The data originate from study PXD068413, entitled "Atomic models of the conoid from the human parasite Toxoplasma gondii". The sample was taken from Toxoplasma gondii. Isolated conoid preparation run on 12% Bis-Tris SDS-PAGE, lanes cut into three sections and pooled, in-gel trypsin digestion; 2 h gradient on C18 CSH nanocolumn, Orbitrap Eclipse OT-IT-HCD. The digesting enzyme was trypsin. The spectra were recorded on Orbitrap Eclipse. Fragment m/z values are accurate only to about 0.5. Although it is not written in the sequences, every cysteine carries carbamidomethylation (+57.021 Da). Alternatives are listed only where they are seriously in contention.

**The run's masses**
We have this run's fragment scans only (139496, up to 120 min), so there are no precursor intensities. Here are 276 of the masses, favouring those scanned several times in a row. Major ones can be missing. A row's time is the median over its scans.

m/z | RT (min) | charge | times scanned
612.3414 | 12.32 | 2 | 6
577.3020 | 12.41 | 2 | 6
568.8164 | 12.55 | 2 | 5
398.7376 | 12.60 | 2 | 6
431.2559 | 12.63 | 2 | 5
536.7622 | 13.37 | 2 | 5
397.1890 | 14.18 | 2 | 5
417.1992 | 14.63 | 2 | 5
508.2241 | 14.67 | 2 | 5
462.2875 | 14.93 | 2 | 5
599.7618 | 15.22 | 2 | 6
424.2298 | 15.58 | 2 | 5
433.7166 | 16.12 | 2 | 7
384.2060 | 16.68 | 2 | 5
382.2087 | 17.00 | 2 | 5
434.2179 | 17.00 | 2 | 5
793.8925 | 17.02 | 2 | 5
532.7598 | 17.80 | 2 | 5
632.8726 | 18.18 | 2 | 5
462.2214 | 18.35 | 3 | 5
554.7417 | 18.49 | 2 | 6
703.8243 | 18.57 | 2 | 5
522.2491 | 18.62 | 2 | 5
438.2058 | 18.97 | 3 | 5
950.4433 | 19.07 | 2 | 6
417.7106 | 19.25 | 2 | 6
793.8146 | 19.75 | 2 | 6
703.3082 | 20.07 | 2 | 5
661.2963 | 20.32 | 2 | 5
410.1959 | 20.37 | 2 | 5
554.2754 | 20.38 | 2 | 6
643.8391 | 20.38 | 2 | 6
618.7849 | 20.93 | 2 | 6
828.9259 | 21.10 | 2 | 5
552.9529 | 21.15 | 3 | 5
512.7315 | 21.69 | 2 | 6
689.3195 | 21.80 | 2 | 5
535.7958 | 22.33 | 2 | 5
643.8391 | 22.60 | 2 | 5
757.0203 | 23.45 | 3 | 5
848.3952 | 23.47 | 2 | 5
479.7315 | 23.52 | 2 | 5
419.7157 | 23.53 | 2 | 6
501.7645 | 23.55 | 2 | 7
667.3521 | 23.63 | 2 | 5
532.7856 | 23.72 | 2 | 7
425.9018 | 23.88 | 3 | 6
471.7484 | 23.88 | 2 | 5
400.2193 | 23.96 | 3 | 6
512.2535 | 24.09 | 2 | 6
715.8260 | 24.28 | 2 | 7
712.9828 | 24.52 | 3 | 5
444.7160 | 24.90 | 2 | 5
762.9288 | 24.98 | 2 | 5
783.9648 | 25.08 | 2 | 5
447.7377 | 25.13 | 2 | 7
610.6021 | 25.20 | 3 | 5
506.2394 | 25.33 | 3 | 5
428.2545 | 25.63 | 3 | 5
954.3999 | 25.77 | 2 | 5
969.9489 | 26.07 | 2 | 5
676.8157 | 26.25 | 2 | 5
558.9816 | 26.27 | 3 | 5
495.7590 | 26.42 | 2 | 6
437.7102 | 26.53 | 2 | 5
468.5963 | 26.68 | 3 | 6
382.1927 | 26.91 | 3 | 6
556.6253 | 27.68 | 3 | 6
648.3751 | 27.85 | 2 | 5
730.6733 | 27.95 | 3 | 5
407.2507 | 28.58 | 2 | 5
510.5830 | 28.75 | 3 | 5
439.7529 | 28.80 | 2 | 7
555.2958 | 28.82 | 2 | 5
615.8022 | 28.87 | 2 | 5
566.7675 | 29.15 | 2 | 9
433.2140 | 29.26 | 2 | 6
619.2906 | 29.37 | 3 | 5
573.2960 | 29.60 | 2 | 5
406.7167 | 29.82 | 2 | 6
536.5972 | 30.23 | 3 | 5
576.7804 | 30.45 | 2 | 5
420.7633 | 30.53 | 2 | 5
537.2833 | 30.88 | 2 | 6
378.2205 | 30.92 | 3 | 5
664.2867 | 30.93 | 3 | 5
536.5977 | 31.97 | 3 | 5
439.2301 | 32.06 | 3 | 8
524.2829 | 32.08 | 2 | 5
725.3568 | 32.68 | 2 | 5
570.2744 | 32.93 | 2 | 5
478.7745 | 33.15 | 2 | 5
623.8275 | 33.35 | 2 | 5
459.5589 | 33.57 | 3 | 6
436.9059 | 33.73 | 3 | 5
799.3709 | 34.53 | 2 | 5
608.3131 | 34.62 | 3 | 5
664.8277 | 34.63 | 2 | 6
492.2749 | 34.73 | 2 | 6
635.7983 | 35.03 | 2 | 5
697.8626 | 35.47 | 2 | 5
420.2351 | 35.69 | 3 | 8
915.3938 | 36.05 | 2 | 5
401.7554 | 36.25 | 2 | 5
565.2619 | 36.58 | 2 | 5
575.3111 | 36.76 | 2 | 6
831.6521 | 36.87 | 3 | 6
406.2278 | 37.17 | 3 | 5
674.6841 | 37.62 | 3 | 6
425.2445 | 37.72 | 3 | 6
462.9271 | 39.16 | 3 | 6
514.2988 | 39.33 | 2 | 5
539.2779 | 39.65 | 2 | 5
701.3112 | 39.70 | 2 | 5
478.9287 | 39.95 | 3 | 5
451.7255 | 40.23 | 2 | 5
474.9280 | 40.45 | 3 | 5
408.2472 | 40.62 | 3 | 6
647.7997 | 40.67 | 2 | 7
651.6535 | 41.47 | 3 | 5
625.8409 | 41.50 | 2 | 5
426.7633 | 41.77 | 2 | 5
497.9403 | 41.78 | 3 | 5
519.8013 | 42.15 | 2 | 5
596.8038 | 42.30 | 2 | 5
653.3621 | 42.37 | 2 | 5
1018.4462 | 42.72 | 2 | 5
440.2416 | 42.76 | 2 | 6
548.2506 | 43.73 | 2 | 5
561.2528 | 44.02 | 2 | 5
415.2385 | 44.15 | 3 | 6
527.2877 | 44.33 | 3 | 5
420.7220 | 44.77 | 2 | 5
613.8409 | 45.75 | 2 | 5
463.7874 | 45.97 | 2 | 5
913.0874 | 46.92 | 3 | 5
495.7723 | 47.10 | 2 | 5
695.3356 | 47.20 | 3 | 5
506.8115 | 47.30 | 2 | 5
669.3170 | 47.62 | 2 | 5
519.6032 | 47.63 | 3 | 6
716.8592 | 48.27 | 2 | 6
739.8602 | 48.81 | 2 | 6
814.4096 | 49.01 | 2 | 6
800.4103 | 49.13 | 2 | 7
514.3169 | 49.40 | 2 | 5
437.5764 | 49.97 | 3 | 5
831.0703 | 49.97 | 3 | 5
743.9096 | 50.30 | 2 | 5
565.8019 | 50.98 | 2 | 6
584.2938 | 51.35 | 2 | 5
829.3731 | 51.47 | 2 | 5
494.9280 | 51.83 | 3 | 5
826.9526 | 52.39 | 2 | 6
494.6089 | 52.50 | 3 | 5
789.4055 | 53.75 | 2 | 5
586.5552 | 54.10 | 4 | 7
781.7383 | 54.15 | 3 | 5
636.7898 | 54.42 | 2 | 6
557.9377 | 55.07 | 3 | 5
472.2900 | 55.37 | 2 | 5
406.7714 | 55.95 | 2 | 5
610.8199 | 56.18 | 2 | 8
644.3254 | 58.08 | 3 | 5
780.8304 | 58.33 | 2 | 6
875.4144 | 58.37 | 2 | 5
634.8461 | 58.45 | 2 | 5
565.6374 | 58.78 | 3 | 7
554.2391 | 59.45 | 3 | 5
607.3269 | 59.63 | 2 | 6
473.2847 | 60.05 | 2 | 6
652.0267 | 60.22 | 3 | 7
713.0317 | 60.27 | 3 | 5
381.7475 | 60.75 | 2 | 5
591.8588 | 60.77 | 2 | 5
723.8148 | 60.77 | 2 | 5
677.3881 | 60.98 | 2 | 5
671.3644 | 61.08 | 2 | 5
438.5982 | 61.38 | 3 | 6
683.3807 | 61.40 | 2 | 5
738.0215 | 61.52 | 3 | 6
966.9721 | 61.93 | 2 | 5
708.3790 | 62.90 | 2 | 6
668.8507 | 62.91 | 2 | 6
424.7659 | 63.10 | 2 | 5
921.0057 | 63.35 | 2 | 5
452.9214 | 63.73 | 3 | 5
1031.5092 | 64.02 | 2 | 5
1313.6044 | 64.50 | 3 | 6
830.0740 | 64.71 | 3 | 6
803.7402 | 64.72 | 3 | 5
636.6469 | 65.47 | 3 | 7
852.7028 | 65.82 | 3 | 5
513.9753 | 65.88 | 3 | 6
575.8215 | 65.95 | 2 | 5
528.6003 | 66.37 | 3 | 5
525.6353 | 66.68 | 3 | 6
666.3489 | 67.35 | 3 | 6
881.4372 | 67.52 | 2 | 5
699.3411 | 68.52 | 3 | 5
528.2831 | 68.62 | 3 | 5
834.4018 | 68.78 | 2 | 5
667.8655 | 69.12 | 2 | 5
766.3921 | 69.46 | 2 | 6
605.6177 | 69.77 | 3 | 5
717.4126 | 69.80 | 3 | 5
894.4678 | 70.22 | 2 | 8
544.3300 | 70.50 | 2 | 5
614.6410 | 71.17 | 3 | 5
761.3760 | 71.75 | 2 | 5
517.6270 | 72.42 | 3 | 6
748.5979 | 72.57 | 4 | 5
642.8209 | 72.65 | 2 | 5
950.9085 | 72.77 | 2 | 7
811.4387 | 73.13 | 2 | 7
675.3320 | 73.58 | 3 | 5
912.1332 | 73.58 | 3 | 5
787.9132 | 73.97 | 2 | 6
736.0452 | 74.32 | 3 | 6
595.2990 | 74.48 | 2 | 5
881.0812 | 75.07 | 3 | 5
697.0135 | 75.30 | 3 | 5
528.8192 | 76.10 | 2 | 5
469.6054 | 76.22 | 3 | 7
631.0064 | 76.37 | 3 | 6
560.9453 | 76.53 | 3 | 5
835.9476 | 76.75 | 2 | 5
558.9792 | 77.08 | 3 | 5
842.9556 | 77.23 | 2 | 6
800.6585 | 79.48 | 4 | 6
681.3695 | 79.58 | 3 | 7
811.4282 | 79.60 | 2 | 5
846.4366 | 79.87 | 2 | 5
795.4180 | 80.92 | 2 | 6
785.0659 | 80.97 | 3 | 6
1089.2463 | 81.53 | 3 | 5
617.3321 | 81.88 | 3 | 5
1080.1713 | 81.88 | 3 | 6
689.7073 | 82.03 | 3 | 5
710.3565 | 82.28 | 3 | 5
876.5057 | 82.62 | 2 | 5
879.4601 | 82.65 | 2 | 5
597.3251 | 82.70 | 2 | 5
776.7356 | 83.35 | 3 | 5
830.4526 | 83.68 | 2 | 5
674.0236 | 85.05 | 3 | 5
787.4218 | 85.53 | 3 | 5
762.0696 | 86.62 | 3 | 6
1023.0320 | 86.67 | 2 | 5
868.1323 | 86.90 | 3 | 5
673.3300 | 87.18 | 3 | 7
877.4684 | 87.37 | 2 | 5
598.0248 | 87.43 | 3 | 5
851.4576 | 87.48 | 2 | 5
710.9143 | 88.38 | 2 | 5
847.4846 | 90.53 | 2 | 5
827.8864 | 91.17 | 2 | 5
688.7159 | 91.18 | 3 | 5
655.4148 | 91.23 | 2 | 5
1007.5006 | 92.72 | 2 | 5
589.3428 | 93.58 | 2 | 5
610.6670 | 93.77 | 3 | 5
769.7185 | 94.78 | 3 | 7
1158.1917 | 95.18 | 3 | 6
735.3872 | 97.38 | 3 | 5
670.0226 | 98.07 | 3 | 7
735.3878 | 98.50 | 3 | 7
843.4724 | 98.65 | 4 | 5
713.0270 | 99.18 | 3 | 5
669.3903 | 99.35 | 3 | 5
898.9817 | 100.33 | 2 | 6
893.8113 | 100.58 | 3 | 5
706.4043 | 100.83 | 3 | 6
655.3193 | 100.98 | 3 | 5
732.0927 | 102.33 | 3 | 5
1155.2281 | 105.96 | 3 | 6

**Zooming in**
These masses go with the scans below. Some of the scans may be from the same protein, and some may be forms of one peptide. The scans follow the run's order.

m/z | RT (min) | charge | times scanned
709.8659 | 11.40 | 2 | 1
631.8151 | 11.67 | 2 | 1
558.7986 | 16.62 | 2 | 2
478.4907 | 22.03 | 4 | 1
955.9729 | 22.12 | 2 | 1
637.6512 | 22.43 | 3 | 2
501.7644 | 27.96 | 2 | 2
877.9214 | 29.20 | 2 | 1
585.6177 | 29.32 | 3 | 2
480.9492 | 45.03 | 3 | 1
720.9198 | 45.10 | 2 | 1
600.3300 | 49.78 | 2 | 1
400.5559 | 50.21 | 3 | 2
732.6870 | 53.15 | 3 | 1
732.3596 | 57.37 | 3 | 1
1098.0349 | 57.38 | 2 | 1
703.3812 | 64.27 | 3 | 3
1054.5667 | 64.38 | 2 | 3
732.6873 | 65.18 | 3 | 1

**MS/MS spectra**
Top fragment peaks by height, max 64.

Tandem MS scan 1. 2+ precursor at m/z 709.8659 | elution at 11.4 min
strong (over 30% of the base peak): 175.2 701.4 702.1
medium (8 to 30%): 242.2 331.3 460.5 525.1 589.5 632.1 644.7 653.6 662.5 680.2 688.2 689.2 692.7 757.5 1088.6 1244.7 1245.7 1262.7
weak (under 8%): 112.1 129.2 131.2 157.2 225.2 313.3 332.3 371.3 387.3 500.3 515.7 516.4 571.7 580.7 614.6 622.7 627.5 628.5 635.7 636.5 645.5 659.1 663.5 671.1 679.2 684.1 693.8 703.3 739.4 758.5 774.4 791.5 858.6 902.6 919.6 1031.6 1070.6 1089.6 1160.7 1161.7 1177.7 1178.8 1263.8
Labelled peaks: 175.2 -> y1, 331.3 -> y2, 662.5 -> y5, 791.5 -> y6, 919.6 -> y7, 525.1 -> y8^2+, 1177.7 -> y9, 589.5 -> y9^2+, 653.6 -> y10^2+, 242.2 -> b2, 371.3 -> b3, 500.3 -> b4, 628.5 -> b5, 757.5 -> b6, 858.6 -> b7, 1088.6 -> b9, 1244.7 -> b10, 157.2 -> y1-H2O, 313.3 -> y2-H2O, 645.5 -> y5-NH3, 774.4 -> y6-NH3, 902.6 -> y7-NH3, 1031.6 -> y8-NH3, 1160.7 -> y9-NH3, 225.2 -> b2-NH3, 739.4 -> b6-H2O, 1070.6 -> b9-H2O, 460.5 -> y7^2+ or y3, 663.5 -> y5 M+1, 758.5 -> b6 M+1, 1089.6 -> b9 M+1, 1161.7 -> y9-NH3 M+1, 1178.8 -> y9 M+1, 1245.7 -> b10 M+1
Ranked matches:
1. LQEEKETTERR, 0.99

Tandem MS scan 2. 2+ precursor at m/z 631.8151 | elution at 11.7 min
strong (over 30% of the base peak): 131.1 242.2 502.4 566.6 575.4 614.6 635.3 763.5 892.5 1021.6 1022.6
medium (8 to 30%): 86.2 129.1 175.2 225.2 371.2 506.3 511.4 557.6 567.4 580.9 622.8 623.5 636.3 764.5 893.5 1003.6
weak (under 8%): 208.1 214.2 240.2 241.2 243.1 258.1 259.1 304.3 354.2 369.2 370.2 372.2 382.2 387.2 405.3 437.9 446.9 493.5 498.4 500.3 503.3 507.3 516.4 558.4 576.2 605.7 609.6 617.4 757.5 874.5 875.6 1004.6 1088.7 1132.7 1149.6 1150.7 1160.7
Compared with scan 1, this peptide measures about 156.10 Da lighter. Recurring here: that scan's b2, b3, b4, b6, b9 and y1. Moved by the same mass, divided by the ion's charge: scan 1's y5 to 506.3 (y4 here), y6 to 635.3 (y5 here), y7 to 763.5 (y6 here), y8^2+ to 446.9 (y7^2+ here), y9 to 1021.6 (y8 here).
Labelled peaks: 175.2 -> y1, 304.3 -> y2, 405.3 -> y3, 506.3 -> y4, 635.3 -> y5, 763.5 -> y6, 382.2 -> y6^2+, 892.5 -> y7, 446.9 -> y7^2+, 1021.6 -> y8, 511.4 -> y8^2+, 1149.6 -> y9, 575.4 -> y9^2+, 242.2 -> b2, 371.2 -> b3, 500.3 -> b4, 757.5 -> b6, 1088.7 -> b9, 387.2 -> y3-H2O, 617.4 -> y5-H2O, 874.5 -> y7-H2O, 1003.6 -> y8-H2O, 502.4 -> y8-H2O^2+, 1132.7 -> y9-NH3, 225.2 -> b2-NH3, 354.2 -> b3-NH3, 214.2 -> a2, 622.8 -> p-H2O^2+, 372.2 -> b3 M+1, 507.3 -> y4 M+1, 636.3 -> y5 M+1, 764.5 -> y6 M+1, 875.6 -> y7-H2O M+1, 893.5 -> y7 M+1, 1022.6 -> y8 M+1, 1150.7 -> y9 M+1
Ranked matches:
1. LQEEKETTER, 0.99

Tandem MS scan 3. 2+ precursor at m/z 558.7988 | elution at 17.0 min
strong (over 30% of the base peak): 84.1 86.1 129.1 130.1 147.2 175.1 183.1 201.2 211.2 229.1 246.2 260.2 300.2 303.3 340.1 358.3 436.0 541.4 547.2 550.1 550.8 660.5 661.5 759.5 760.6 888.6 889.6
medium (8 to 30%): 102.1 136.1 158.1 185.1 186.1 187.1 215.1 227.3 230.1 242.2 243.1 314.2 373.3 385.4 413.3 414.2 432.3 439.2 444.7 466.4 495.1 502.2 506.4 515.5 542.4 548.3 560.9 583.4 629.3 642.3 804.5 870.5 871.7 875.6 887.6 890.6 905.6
Labelled peaks: 175.1 -> y1, 303.3 -> y2, 432.3 -> y3, 547.2 -> y4, 660.5 -> y5, 759.5 -> y6, 888.6 -> y7, 444.7 -> y7^2+, 229.1 -> b2, 358.3 -> b3, 158.1 -> y1-NH3, 870.5 -> y7-H2O, 211.2 -> b2-H2O, 439.2 -> b4-H2O, 102.1 -> a1, 201.2 -> a2, 550.1 -> p-H2O^2+, 86.1 -> imm(L/I), 548.3 -> y4 M+1, 661.5 -> y5 M+1, 889.6 -> y7 M+1
Ranked matches:
1. EVEVLDEKR, 0.50
2. EVEVIDEKR, 0.50
Leucine and isoleucine cannot be told apart here.

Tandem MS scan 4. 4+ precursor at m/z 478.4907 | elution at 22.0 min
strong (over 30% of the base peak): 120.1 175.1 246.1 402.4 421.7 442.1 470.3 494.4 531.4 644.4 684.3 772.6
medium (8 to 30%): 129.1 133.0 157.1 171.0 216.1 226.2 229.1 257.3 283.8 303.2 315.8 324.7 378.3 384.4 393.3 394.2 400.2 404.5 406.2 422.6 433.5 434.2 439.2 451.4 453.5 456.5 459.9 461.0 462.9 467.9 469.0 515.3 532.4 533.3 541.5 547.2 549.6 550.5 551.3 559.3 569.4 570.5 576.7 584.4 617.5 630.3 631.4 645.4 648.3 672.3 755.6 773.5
Labelled peaks: 175.1 -> y1, 303.2 -> y2, 402.4 -> y3, 531.4 -> y4, 644.4 -> y5, 772.6 -> y6, 494.4 -> y8^2+, 648.3 -> b5, 324.7 -> b5^2+, 462.9 -> b7^2+, 755.6 -> b12^2+, 515.3 -> b4-H2O, 630.3 -> b5-H2O, 120.1 -> imm(F), 532.4 -> y4 M+1, 645.4 -> y5 M+1, 773.5 -> y6 M+1
Ranked matches:
1. TM[Oxidation]RQDFESQQLEVKR, 0.99

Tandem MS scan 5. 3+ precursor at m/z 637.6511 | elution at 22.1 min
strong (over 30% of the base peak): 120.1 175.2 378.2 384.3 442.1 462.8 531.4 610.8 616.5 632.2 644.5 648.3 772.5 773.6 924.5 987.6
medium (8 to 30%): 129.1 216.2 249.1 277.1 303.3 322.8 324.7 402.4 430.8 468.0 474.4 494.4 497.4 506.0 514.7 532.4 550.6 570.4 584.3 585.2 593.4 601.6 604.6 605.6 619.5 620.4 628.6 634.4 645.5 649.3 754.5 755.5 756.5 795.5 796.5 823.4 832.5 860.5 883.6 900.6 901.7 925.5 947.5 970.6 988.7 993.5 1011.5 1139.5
The same neutral mass as scan 4, in a different charge state and at about the same time. The peaks in common include that scan's b7^2+, y1, y2, y3, y4, y5, y6 and y8^2+.
Labelled peaks: 175.2 -> y1, 303.3 -> y2, 402.4 -> y3, 531.4 -> y4, 644.5 -> y5, 322.8 -> y5^2+, 772.5 -> y6, 900.6 -> y7, 987.6 -> y8, 494.4 -> y8^2+, 249.1 -> b2, 648.3 -> b5, 324.7 -> b5^2+, 795.5 -> b6, 924.5 -> b7, 462.8 -> b7^2+, 1011.5 -> b8, 1139.5 -> b9, 570.4 -> b9^2+, 634.4 -> b10^2+, 384.3 -> y3-H2O, 883.6 -> y7-NH3, 970.6 -> y8-NH3, 755.5 -> b12^2+ or y6-NH3, 120.1 -> imm(F), 532.4 -> y4 M+1, 645.5 -> y5 M+1, 649.3 -> b5 M+1, 773.6 -> y6 M+1, 796.5 -> b6 M+1, 925.5 -> b7 M+1, 988.7 -> y8 M+1
Ranked matches:
1. TM[Oxidation]RQDFESQQLEVKR, 0.99

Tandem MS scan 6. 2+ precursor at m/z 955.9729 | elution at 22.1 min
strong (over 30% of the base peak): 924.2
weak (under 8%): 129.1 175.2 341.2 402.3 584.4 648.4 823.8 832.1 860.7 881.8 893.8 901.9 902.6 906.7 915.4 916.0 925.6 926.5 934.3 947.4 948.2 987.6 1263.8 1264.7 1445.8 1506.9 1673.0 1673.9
Same neutral mass as scan 5, in a different charge state and at about the same time. Shared peaks include scan 5's b5, b7, y1, y3 and y8.
Labelled peaks: 175.2 -> y1, 402.3 -> y3, 987.6 -> y8, 1263.8 -> y10, 1506.9 -> y12, 648.4 -> b5, 924.2 -> b7, 1264.7 -> y10 M+1
Ranked matches:
1. TM[Oxidation]RQDFESQQLEVKR, 0.90

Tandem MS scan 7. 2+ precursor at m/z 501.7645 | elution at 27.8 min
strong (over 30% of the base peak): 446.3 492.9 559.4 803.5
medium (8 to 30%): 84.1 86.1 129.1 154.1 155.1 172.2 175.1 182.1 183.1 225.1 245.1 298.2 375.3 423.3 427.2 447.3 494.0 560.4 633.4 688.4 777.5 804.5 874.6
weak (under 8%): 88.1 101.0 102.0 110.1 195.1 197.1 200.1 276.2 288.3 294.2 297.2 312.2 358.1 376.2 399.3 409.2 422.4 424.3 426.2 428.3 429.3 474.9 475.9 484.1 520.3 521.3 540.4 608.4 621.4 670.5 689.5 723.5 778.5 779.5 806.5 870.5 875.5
Labelled peaks: 175.1 -> y1, 288.3 -> y2, 375.3 -> y3, 446.3 -> y4, 559.4 -> y5, 688.4 -> y6, 803.5 -> y7, 874.6 -> y8, 200.1 -> b2, 670.5 -> y6-H2O, 182.1 -> b2-H2O, 297.2 -> b3-H2O, 298.2 -> b3-NH3, 426.2 -> b4-H2O, 427.2 -> b4-NH3, 101.0 -> a1, 172.2 -> a2, 492.9 -> p-H2O^2+, 86.1 -> imm(L/I), 376.2 -> y3 M+1, 447.3 -> y4 M+1, 560.4 -> y5 M+1, 689.5 -> y6 M+1, 804.5 -> y7 M+1, 875.5 -> y8 M+1
Ranked matches:
1. QADEIASLR, 0.99

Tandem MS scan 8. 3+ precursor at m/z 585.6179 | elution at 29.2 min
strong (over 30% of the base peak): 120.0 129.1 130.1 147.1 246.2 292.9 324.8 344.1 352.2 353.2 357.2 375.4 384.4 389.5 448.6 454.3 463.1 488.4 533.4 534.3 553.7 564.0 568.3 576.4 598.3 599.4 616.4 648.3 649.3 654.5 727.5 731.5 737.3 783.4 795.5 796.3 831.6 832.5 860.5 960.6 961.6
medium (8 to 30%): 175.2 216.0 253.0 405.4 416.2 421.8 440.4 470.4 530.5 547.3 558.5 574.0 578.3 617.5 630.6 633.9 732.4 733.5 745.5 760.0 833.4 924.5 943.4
Against scan 6, this peptide measures about 156.10 Da lighter. Recurring here: scan 6's b5 and b7. Moved by the same mass: that scan's y3 to 246.2 (y2 here), y8 to 831.6 (y7 here).
Labelled peaks: 147.1 -> y1, 246.2 -> y2, 375.4 -> y3, 488.4 -> y4, 616.4 -> y5, 831.6 -> y7, 416.2 -> y7^2+, 960.6 -> y8, 405.4 -> b3, 533.4 -> b4, 648.3 -> b5, 324.8 -> b5^2+, 795.5 -> b6, 924.5 -> b7, 463.1 -> b7^2+, 470.4 -> y4-H2O, 120.0 -> imm(F), 617.5 -> y5 M+1, 649.3 -> b5 M+1, 832.5 -> y7 M+1
Ranked matches:
1. TM[Oxidation]RQDFESQQLEVK, 0.99

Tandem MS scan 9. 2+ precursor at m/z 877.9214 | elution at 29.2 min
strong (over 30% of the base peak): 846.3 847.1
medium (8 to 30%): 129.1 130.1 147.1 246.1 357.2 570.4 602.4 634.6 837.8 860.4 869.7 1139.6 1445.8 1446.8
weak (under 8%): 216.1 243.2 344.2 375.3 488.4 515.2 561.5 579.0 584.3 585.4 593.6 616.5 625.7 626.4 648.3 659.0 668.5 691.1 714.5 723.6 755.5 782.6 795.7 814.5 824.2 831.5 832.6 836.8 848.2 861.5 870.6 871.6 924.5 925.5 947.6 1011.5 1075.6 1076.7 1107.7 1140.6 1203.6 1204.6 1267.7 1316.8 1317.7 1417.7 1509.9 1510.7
Same neutral mass as scan 8, in a different charge state and at about the same time. Recurring here: scan 8's b5, b7, y1, y2, y3, y4, y5 and y7.
Labelled peaks: 147.1 -> y1, 246.1 -> y2, 375.3 -> y3, 488.4 -> y4, 616.5 -> y5, 831.5 -> y7, 1107.7 -> y9, 648.3 -> b5, 924.5 -> b7, 1011.5 -> b8, 1139.6 -> b9, 570.4 -> b9^2+, 1267.7 -> b10, 634.6 -> b10^2+, 1509.9 -> b12, 129.1 -> y1-H2O, 357.2 -> y3-H2O, 814.5 -> y7-NH3, 869.7 -> p-NH3^2+, 925.5 -> b7 M+1, 1140.6 -> b9 M+1, 1510.7 -> b12 M+1
Ranked matches:
1. TM[Oxidation]RQDFESQQLEVK, 0.99

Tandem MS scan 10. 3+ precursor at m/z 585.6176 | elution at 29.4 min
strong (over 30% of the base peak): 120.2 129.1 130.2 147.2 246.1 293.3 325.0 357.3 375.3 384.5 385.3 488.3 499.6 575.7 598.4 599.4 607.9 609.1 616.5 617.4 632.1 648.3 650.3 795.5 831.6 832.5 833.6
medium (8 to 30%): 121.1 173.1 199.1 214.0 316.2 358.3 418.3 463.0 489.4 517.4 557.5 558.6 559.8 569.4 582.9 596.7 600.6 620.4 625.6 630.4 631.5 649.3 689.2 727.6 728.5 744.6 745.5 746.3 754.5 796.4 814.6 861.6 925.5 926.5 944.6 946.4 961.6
Same precursor as scan 8 and at about the same time. The peaks in common include scan 8's b6, b7^2+, y1, y2, y3, y4, y5 and y7.
Labelled peaks: 147.2 -> y1, 246.1 -> y2, 375.3 -> y3, 488.3 -> y4, 616.5 -> y5, 744.6 -> y6, 831.6 -> y7, 648.3 -> b5, 325.0 -> b5^2+, 795.5 -> b6, 463.0 -> b7^2+, 129.1 -> y1-H2O, 630.4 -> b5-H2O, 120.2 -> imm(F)
Ranked matches:
1. TM[Oxidation]RQDFESQQLEVK, 0.99

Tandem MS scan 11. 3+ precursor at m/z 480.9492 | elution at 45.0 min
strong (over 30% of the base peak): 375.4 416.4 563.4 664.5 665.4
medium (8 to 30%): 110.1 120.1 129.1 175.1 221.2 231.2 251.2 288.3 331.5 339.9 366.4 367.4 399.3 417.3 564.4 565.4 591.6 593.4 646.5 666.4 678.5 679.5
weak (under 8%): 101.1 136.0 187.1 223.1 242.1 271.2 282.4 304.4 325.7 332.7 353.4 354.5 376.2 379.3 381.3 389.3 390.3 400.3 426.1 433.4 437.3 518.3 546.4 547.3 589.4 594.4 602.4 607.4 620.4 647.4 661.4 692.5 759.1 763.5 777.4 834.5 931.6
Labelled peaks: 175.1 -> y1, 288.3 -> y2, 416.4 -> y3, 563.4 -> y4, 664.5 -> y5, 763.5 -> y6, 834.5 -> y7, 379.3 -> b3, 607.4 -> b5, 678.5 -> b6, 339.9 -> b6^2+, 389.3 -> b7^2+, 399.3 -> y3-NH3, 546.4 -> y4-NH3, 646.5 -> y5-H2O, 931.6 -> y8-H2O, 591.6 -> y10-H2O^2+, 589.4 -> b5-H2O, 661.4 -> b6-NH3, 110.1 -> imm(H), 120.1 -> imm(F), 417.3 -> y3 M+1, 564.4 -> y4 M+1, 665.4 -> y5 M+1, 679.5 -> b6 M+1
Ranked matches:
1. IKHLDAVTFQLR, 0.99

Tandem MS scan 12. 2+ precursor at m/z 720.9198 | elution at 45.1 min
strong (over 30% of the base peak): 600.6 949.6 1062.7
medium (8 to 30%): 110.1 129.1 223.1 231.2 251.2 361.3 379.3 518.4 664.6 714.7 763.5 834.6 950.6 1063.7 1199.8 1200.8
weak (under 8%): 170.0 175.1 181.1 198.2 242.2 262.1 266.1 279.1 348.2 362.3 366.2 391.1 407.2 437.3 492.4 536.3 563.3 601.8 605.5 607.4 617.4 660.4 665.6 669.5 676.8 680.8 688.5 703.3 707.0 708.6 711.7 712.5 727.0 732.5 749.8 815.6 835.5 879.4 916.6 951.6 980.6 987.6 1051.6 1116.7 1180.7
Same neutral mass as scan 11, at another charge and at about the same time. The peaks in common include that scan's b3, b5, y1, y4, y6 and y7.
Labelled peaks: 175.1 -> y1, 563.3 -> y4, 763.5 -> y6, 834.6 -> y7, 949.6 -> y8, 1062.7 -> y9, 1199.8 -> y10, 600.6 -> y10^2+, 242.2 -> b2, 379.3 -> b3, 492.4 -> b4, 607.4 -> b5, 361.3 -> b3-H2O, 660.4 -> b6-H2O, 664.6 -> y11^2+ or y5, 110.1 -> imm(H), 835.5 -> y7 M+1, 950.6 -> y8 M+1, 1063.7 -> y9 M+1, 1200.8 -> y10 M+1
Ranked matches:
1. IKHLDAVTFQLR, 0.99

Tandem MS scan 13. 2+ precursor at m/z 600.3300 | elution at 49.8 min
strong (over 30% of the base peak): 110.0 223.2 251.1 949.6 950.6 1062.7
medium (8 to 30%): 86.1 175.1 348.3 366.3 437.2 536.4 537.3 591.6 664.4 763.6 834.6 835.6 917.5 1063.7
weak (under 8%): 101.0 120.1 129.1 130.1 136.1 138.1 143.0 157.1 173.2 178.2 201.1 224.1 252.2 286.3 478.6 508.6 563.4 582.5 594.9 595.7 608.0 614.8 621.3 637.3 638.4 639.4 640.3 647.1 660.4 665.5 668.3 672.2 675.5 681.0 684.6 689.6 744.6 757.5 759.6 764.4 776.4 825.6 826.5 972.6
Against scan 12, the neutral mass is about 241.18 Da lighter. Recurring here: that scan's y1, y4, y6, y7, y8 and y9. Moved by the same mass: scan 12's b4 to 251.1 (b2 here), b5 to 366.3 (b3 here).
Labelled peaks: 175.1 -> y1, 563.4 -> y4, 664.4 -> y5, 763.6 -> y6, 834.6 -> y7, 949.6 -> y8, 1062.7 -> y9, 251.1 -> b2, 366.3 -> b3, 437.2 -> b4, 536.4 -> b5, 637.3 -> b6, 157.1 -> y1-H2O, 348.3 -> b3-H2O, 223.2 -> a2, 591.6 -> p-H2O^2+, 86.1 -> imm(L/I), 120.1 -> imm(F), 665.5 -> y5 M+1, 764.4 -> y6 M+1, 835.6 -> y7 M+1, 950.6 -> y8 M+1, 1063.7 -> y9 M+1
Ranked matches:
1. HLDAVTFQLR, 0.99

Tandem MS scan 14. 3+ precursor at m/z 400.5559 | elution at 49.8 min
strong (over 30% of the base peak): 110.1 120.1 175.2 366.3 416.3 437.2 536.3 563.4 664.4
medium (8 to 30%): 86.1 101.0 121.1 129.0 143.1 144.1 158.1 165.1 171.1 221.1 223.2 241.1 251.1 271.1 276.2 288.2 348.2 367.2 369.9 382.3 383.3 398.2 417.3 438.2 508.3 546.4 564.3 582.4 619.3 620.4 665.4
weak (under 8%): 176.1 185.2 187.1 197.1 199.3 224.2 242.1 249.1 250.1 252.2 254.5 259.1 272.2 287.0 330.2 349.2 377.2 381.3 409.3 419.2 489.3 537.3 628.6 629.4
Same neutral mass as scan 13, at another charge and at about the same time. Shared peaks include scan 13's b2, b3, b4, b5, y1, y4 and y5.
Labelled peaks: 175.2 -> y1, 288.2 -> y2, 416.3 -> y3, 563.4 -> y4, 664.4 -> y5, 382.3 -> y6^2+, 251.1 -> b2, 366.3 -> b3, 437.2 -> b4, 536.3 -> b5, 158.1 -> y1-NH3, 398.2 -> y3-H2O, 546.4 -> y4-NH3, 348.2 -> b3-H2O, 419.2 -> b4-H2O, 619.3 -> b6-H2O, 223.2 -> a2, 86.1 -> imm(L/I), 110.1 -> imm(H), 120.1 -> imm(F), 367.2 -> b3 M+1, 417.3 -> y3 M+1, 438.2 -> b4 M+1, 537.3 -> b5 M+1, 564.3 -> y4 M+1, 665.4 -> y5 M+1
Ranked matches:
1. HLDAVTFQLR, 0.99

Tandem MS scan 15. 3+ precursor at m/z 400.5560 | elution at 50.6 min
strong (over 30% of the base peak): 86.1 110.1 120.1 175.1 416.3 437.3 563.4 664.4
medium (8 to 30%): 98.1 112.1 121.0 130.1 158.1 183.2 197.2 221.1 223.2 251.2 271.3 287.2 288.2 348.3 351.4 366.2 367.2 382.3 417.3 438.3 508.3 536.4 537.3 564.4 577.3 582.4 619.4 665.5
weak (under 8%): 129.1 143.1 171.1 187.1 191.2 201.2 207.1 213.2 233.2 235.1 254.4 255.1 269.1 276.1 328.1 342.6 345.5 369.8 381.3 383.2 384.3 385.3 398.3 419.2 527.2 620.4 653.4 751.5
The same precursor as scan 14. Recurring here: scan 14's b4, b5, y1, y2, y3, y4, y5 and y6^2+.
Labelled peaks: 175.1 -> y1, 288.2 -> y2, 416.3 -> y3, 563.4 -> y4, 664.4 -> y5, 382.3 -> y6^2+, 251.2 -> b2, 366.2 -> b3, 437.3 -> b4, 536.4 -> b5, 398.3 -> y3-H2O, 233.2 -> b2-H2O, 348.3 -> b3-H2O, 419.2 -> b4-H2O, 223.2 -> a2, 86.1 -> imm(L/I), 110.1 -> imm(H), 120.1 -> imm(F), 367.2 -> b3 M+1, 417.3 -> y3 M+1, 438.3 -> b4 M+1, 564.4 -> y4 M+1, 665.5 -> y5 M+1
Ranked matches:
1. HLDAVTFQLR, 0.99

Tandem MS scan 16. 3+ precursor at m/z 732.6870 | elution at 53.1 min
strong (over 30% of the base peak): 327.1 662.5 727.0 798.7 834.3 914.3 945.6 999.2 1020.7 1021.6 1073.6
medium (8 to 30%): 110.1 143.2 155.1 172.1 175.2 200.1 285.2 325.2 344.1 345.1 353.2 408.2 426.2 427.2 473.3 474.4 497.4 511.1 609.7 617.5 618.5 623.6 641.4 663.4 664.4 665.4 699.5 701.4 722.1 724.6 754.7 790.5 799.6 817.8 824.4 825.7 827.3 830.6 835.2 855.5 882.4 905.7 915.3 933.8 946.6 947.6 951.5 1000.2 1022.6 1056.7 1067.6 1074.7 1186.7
Labelled peaks: 175.2 -> y1, 473.3 -> y4, 701.4 -> y6, 830.6 -> y7, 945.6 -> y8, 1073.6 -> y9, 1186.7 -> y10, 662.5 -> y11^2+, 798.7 -> y14^2+, 834.3 -> y15^2+, 914.3 -> y16^2+, 999.2 -> y18^2+, 200.1 -> b2, 855.5 -> b9-H2O, 617.5 -> b12-H2O^2+, 172.1 -> a2, 727.0 -> p-H2O^3+, 110.1 -> imm(H), 946.6 -> y8 M+1, 1074.7 -> y9 M+1
Ranked matches:
1. QAGLCASNAHLQN[Deamidated]ELDNAIR, 0.98

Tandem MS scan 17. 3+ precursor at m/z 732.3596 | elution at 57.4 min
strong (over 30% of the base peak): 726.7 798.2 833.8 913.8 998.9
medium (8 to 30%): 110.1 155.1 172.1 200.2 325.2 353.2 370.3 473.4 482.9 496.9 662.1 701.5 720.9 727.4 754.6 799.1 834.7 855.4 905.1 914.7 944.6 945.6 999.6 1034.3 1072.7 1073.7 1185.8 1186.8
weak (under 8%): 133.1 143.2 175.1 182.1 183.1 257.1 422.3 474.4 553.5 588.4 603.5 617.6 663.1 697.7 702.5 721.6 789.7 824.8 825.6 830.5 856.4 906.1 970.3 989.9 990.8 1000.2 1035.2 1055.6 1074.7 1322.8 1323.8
Compared with scan 16, this peptide measures about 0.98 Da lighter. The peaks in common include scan 16's y1, y4, y6, y7, y11^2+, y14^2+, y15^2+ and y18^2+.
Labelled peaks: 175.1 -> y1, 473.4 -> y4, 588.4 -> y5, 701.5 -> y6, 830.5 -> y7, 944.6 -> y8, 1072.7 -> y9, 1185.8 -> y10, 1322.8 -> y11, 662.1 -> y11^2+, 697.7 -> y12^2+, 754.6 -> y13^2+, 798.2 -> y14^2+, 833.8 -> y15^2+, 913.8 -> y16^2+, 970.3 -> y17^2+, 998.9 -> y18^2+, 1034.3 -> y19^2+, 200.2 -> b2, 257.1 -> b3, 370.3 -> b4, 1055.6 -> y9-NH3, 182.1 -> b2-H2O, 353.2 -> b4-NH3, 855.4 -> b9-H2O, 496.9 -> b10-H2O^2+, 553.5 -> b11-H2O^2+, 172.1 -> a2, 726.7 -> p-H2O^3+, 110.1 -> imm(H), 474.4 -> y4 M+1, 702.5 -> y6 M+1, 945.6 -> y8 M+1, 1073.7 -> y9 M+1, 1186.8 -> y10 M+1, 1323.8 -> y11 M+1
Ranked matches:
1. QAGLCASNAHLQNELDNAIR, 0.99

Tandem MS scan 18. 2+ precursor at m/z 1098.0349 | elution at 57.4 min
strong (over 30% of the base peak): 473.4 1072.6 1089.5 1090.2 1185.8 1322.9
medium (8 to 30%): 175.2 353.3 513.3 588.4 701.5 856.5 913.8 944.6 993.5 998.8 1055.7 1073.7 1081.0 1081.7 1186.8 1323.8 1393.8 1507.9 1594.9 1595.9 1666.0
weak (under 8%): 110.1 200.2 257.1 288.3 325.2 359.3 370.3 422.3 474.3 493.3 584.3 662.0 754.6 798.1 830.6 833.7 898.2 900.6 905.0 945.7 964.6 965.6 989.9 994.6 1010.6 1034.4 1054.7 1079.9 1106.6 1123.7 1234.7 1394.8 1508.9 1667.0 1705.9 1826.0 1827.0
The same neutral mass as scan 17, at another charge and at about the same time. Recurring here: that scan's y11, y11^2+, y13^2+, y14^2+, y15^2+, y16^2+, y18^2+ and y19^2+.
Labelled peaks: 175.2 -> y1, 288.3 -> y2, 359.3 -> y3, 473.4 -> y4, 588.4 -> y5, 701.5 -> y6, 830.6 -> y7, 944.6 -> y8, 1072.6 -> y9, 1185.8 -> y10, 1322.9 -> y11, 662.0 -> y11^2+, 1393.8 -> y12, 1507.9 -> y13, 754.6 -> y13^2+, 1594.9 -> y14, 798.1 -> y14^2+, 1666.0 -> y15, 833.7 -> y15^2+, 1826.0 -> y16, 913.8 -> y16^2+, 998.8 -> y18^2+, 1034.4 -> y19^2+, 200.2 -> b2, 257.1 -> b3, 370.3 -> b4, 1010.6 -> b10, 1123.7 -> b11, 1054.7 -> y9-H2O, 1055.7 -> y9-NH3, 353.3 -> b4-NH3, 513.3 -> b5-NH3, 584.3 -> b6-NH3, 856.5 -> b9-NH3, 993.5 -> b10-NH3, 1106.6 -> b11-NH3, 1234.7 -> b12-NH3, 1705.9 -> b16-NH3, 1089.5 -> p-H2O^2+, 110.1 -> imm(H), 474.3 -> y4 M+1, 945.7 -> y8 M+1, 994.6 -> b10-NH3 M+1, 1073.7 -> y9 M+1, 1186.8 -> y10 M+1, 1323.8 -> y11 M+1, 1394.8 -> y12 M+1, 1508.9 -> y13 M+1, 1595.9 -> y14 M+1, 1667.0 -> y15 M+1, 1827.0 -> y16 M+1
Ranked matches:
1. QAGLCASNAHLQNELDNAIR, 0.99

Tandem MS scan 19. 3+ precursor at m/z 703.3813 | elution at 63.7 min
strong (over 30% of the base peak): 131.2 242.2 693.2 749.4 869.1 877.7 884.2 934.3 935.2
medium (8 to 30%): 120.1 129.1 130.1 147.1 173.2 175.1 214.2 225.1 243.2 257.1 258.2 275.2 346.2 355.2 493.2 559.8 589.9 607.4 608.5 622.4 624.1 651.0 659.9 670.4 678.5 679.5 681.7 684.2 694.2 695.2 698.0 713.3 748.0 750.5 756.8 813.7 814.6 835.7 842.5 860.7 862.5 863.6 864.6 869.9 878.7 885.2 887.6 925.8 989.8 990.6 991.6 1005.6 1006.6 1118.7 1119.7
Labelled peaks: 147.1 -> y1, 275.2 -> y2, 346.2 -> y3, 493.2 -> y4, 607.4 -> y5, 678.5 -> y6, 749.4 -> y7, 862.5 -> y8, 693.2 -> y12^2+, 813.7 -> y14^2+, 877.7 -> y15^2+, 934.3 -> y16^2+, 242.2 -> b2, 355.2 -> b3, 624.1 -> b10^2+, 214.2 -> a2, 559.8 -> y10^2+ or b9^2+, 990.6 -> y9 or b8, 1118.7 -> y10 or b9, 120.1 -> imm(F), 750.5 -> y7 M+1, 863.6 -> y8 M+1
Ranked matches:
1. LQIQLQHEQQLAANFAQK, 0.99

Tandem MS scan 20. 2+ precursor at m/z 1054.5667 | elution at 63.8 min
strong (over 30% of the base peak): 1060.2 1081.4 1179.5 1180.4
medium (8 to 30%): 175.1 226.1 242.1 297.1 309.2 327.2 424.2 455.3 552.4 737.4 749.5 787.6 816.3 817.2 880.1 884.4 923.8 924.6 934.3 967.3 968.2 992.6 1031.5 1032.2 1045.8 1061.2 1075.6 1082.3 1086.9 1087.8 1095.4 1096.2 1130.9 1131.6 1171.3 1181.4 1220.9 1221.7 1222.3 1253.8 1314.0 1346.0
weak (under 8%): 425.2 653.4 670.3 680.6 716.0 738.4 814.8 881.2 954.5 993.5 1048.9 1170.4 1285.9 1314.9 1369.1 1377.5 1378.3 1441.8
Labelled peaks: 749.5 -> y7, 934.3 -> y16^2+, 242.1 -> b2, 680.6 -> b11^2+, 716.0 -> b12^2+, 327.2 -> a3, 455.3 -> a4, 1045.8 -> p-H2O^2+
Ranked matches:
1. LQIQLQHEQQLAANFAQK, 0.50
2. none of these, 0.50

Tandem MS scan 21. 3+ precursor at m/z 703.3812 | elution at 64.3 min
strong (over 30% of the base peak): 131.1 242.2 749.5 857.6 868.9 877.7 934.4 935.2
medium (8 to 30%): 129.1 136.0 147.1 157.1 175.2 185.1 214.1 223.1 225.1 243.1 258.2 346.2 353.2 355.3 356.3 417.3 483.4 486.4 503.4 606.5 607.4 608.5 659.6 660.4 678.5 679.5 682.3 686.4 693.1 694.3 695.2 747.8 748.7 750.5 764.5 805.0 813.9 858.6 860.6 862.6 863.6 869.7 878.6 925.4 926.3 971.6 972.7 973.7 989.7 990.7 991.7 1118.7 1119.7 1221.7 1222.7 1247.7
The same precursor as scan 19. Recurring here: that scan's y5, y6, y7, y8, y12^2+, y14^2+, y15^2+ and y16^2+.
Labelled peaks: 147.1 -> y1, 346.2 -> y3, 607.4 -> y5, 678.5 -> y6, 749.5 -> y7, 862.6 -> y8, 1247.7 -> y11, 693.1 -> y12^2+, 813.9 -> y14^2+, 877.7 -> y15^2+, 934.4 -> y16^2+, 242.2 -> b2, 355.3 -> b3, 483.4 -> b4, 990.7 -> y9 or b8, 1118.7 -> y10 or b9, 608.5 -> y5 M+1, 679.5 -> y6 M+1, 750.5 -> y7 M+1, 863.6 -> y8 M+1
Ranked matches:
1. LQIQLQHEQQLAANFAQK, 0.99

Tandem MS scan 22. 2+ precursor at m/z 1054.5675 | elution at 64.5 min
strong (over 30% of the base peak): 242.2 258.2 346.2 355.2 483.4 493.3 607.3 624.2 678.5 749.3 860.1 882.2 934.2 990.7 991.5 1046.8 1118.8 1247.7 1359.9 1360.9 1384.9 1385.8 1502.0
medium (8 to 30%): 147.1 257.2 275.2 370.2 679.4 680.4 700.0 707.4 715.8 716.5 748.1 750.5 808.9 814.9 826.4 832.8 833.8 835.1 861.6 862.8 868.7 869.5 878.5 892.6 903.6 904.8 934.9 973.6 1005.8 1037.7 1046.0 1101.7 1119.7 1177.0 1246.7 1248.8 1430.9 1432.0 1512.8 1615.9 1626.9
Same neutral mass as scan 21, in a different charge state and at about the same time. Recurring here: scan 21's y1, y3, y5, y6, y7, y8, y11 and y16^2+.
Labelled peaks: 147.1 -> y1, 275.2 -> y2, 346.2 -> y3, 493.3 -> y4, 607.3 -> y5, 678.5 -> y6, 749.3 -> y7, 862.8 -> y8, 1118.8 -> y10, 1247.7 -> y11, 1384.9 -> y12, 1512.8 -> y13, 934.2 -> y16^2+, 242.2 -> b2, 355.2 -> b3, 483.4 -> b4, 861.6 -> b7, 1246.7 -> b10, 1359.9 -> b11, 1430.9 -> b12, 1502.0 -> b13, 1615.9 -> b14, 882.2 -> b15^2+, 257.2 -> y2-H2O, 748.1 -> y13-H2O^2+, 868.7 -> y15-H2O^2+, 707.4 -> b6-NH3, 624.2 -> b10^2+ or y11^2+, 973.6 -> b8-NH3 or y9-NH3, 990.7 -> y9 or b8, 1101.7 -> b9-NH3 or y10-NH3, 1046.0 -> p-H2O^2+, 679.4 -> y6 M+1, 750.5 -> y7 M+1, 1119.7 -> y10 M+1, 1248.8 -> y11 M+1, 1360.9 -> b11 M+1, 1385.8 -> y12 M+1, 1432.0 -> b12 M+1
Ranked matches:
1. LQIQLQHEQQLAANFAQK, 0.99

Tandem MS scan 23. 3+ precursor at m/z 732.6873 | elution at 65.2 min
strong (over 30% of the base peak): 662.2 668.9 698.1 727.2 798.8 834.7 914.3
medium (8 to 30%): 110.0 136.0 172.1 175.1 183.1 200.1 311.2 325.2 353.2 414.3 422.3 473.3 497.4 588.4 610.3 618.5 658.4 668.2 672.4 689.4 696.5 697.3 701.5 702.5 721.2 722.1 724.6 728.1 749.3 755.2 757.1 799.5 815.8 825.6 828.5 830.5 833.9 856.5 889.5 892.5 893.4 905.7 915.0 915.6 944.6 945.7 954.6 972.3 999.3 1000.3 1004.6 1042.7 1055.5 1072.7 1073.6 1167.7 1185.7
Same precursor as scan 16, but 12 min later. A modification may sit on another residue here, which would move the fragments between the two sites. Recurring here: scan 16's y4, y6, y7, y11^2+, y14^2+, y15^2+, y16^2+ and y18^2+.
Labelled peaks: 175.1 -> y1, 473.3 -> y4, 588.4 -> y5, 701.5 -> y6, 830.5 -> y7, 944.6 -> y8, 1072.7 -> y9, 1185.7 -> y10, 662.2 -> y11^2+, 697.3 -> y12^2+, 755.2 -> y13^2+, 798.8 -> y14^2+, 833.9 -> y15^2+, 914.3 -> y16^2+, 999.3 -> y18^2+, 200.1 -> b2, 183.1 -> b2-NH3, 353.2 -> b4-NH3, 497.4 -> b10-H2O^2+, 172.1 -> a2, 110.0 -> imm(H), 945.7 -> y8 M+1, 1073.6 -> y9 M+1
Ranked matches:
1. QAGLCASN[Deamidated]AHLQNELDNAIR, 0.85
2. QAGLCASNAHLQN[Deamidated]ELDNAIR, 0.05
The fragments leave the site open.

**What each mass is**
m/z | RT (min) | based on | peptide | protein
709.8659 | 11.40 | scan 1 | LQEEKETTERR | Uncharacterized protein (S8GBZ2)
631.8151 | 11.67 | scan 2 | LQEEKETTER | Uncharacterized protein (S8GBZ2)
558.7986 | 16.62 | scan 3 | EVEVLDEKR (I or L uncertain) | Uncharacterized protein (S8GBZ2)
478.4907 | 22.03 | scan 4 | TM[Oxidation]RQDFESQQLEVKR | Uncharacterized protein (S8GBZ2)
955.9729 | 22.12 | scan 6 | TM[Oxidation]RQDFESQQLEVKR | Uncharacterized protein (S8GBZ2)
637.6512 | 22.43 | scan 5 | TM[Oxidation]RQDFESQQLEVKR | Uncharacterized protein (S8GBZ2)
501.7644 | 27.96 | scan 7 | QADEIASLR | Uncharacterized protein (S8GBZ2)
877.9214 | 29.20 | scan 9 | TM[Oxidation]RQDFESQQLEVK | Uncharacterized protein (S8GBZ2)
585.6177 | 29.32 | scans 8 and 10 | TM[Oxidation]RQDFESQQLEVK | Uncharacterized protein (S8GBZ2)
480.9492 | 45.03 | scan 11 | IKHLDAVTFQLR | Uncharacterized protein (S8GBZ2)
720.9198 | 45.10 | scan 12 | IKHLDAVTFQLR | Uncharacterized protein (S8GBZ2)
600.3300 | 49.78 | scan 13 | HLDAVTFQLR | Uncharacterized protein (S8GBZ2)
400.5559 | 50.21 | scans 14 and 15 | HLDAVTFQLR | Uncharacterized protein (S8GBZ2)
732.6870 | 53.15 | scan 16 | QAGLCASNAHLQN[Deamidated]ELDNAIR | Uncharacterized protein (S8GBZ2)
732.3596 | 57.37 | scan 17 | QAGLCASNAHLQNELDNAIR | Uncharacterized protein (S8GBZ2)
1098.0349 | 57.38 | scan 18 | QAGLCASNAHLQNELDNAIR | Uncharacterized protein (S8GBZ2)
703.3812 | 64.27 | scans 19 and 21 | LQIQLQHEQQLAANFAQK | Uncharacterized protein (S8GBZ2)
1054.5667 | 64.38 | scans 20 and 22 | LQIQLQHEQQLAANFAQK | Uncharacterized protein (S8GBZ2)
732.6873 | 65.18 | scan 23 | QAGLCASN[Deamidated]AHLQNELDNAIR (site uncertain) | Uncharacterized protein (S8GBZ2)

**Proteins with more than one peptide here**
- Scans 1, 2, 3, 4, 5, 6, 7, 8, 9, 10, 11, 12, 13, 14, 15, 16, 17, 18, 19, 21, 22 and 23: 10 peptides of Uncharacterized protein (TGME49_258090, S8GBZ2). These scans cover residues 481-498, 505-513, 534-553, 582-601 and 604-630 of its 954 residues. Scan 20 may belong here too.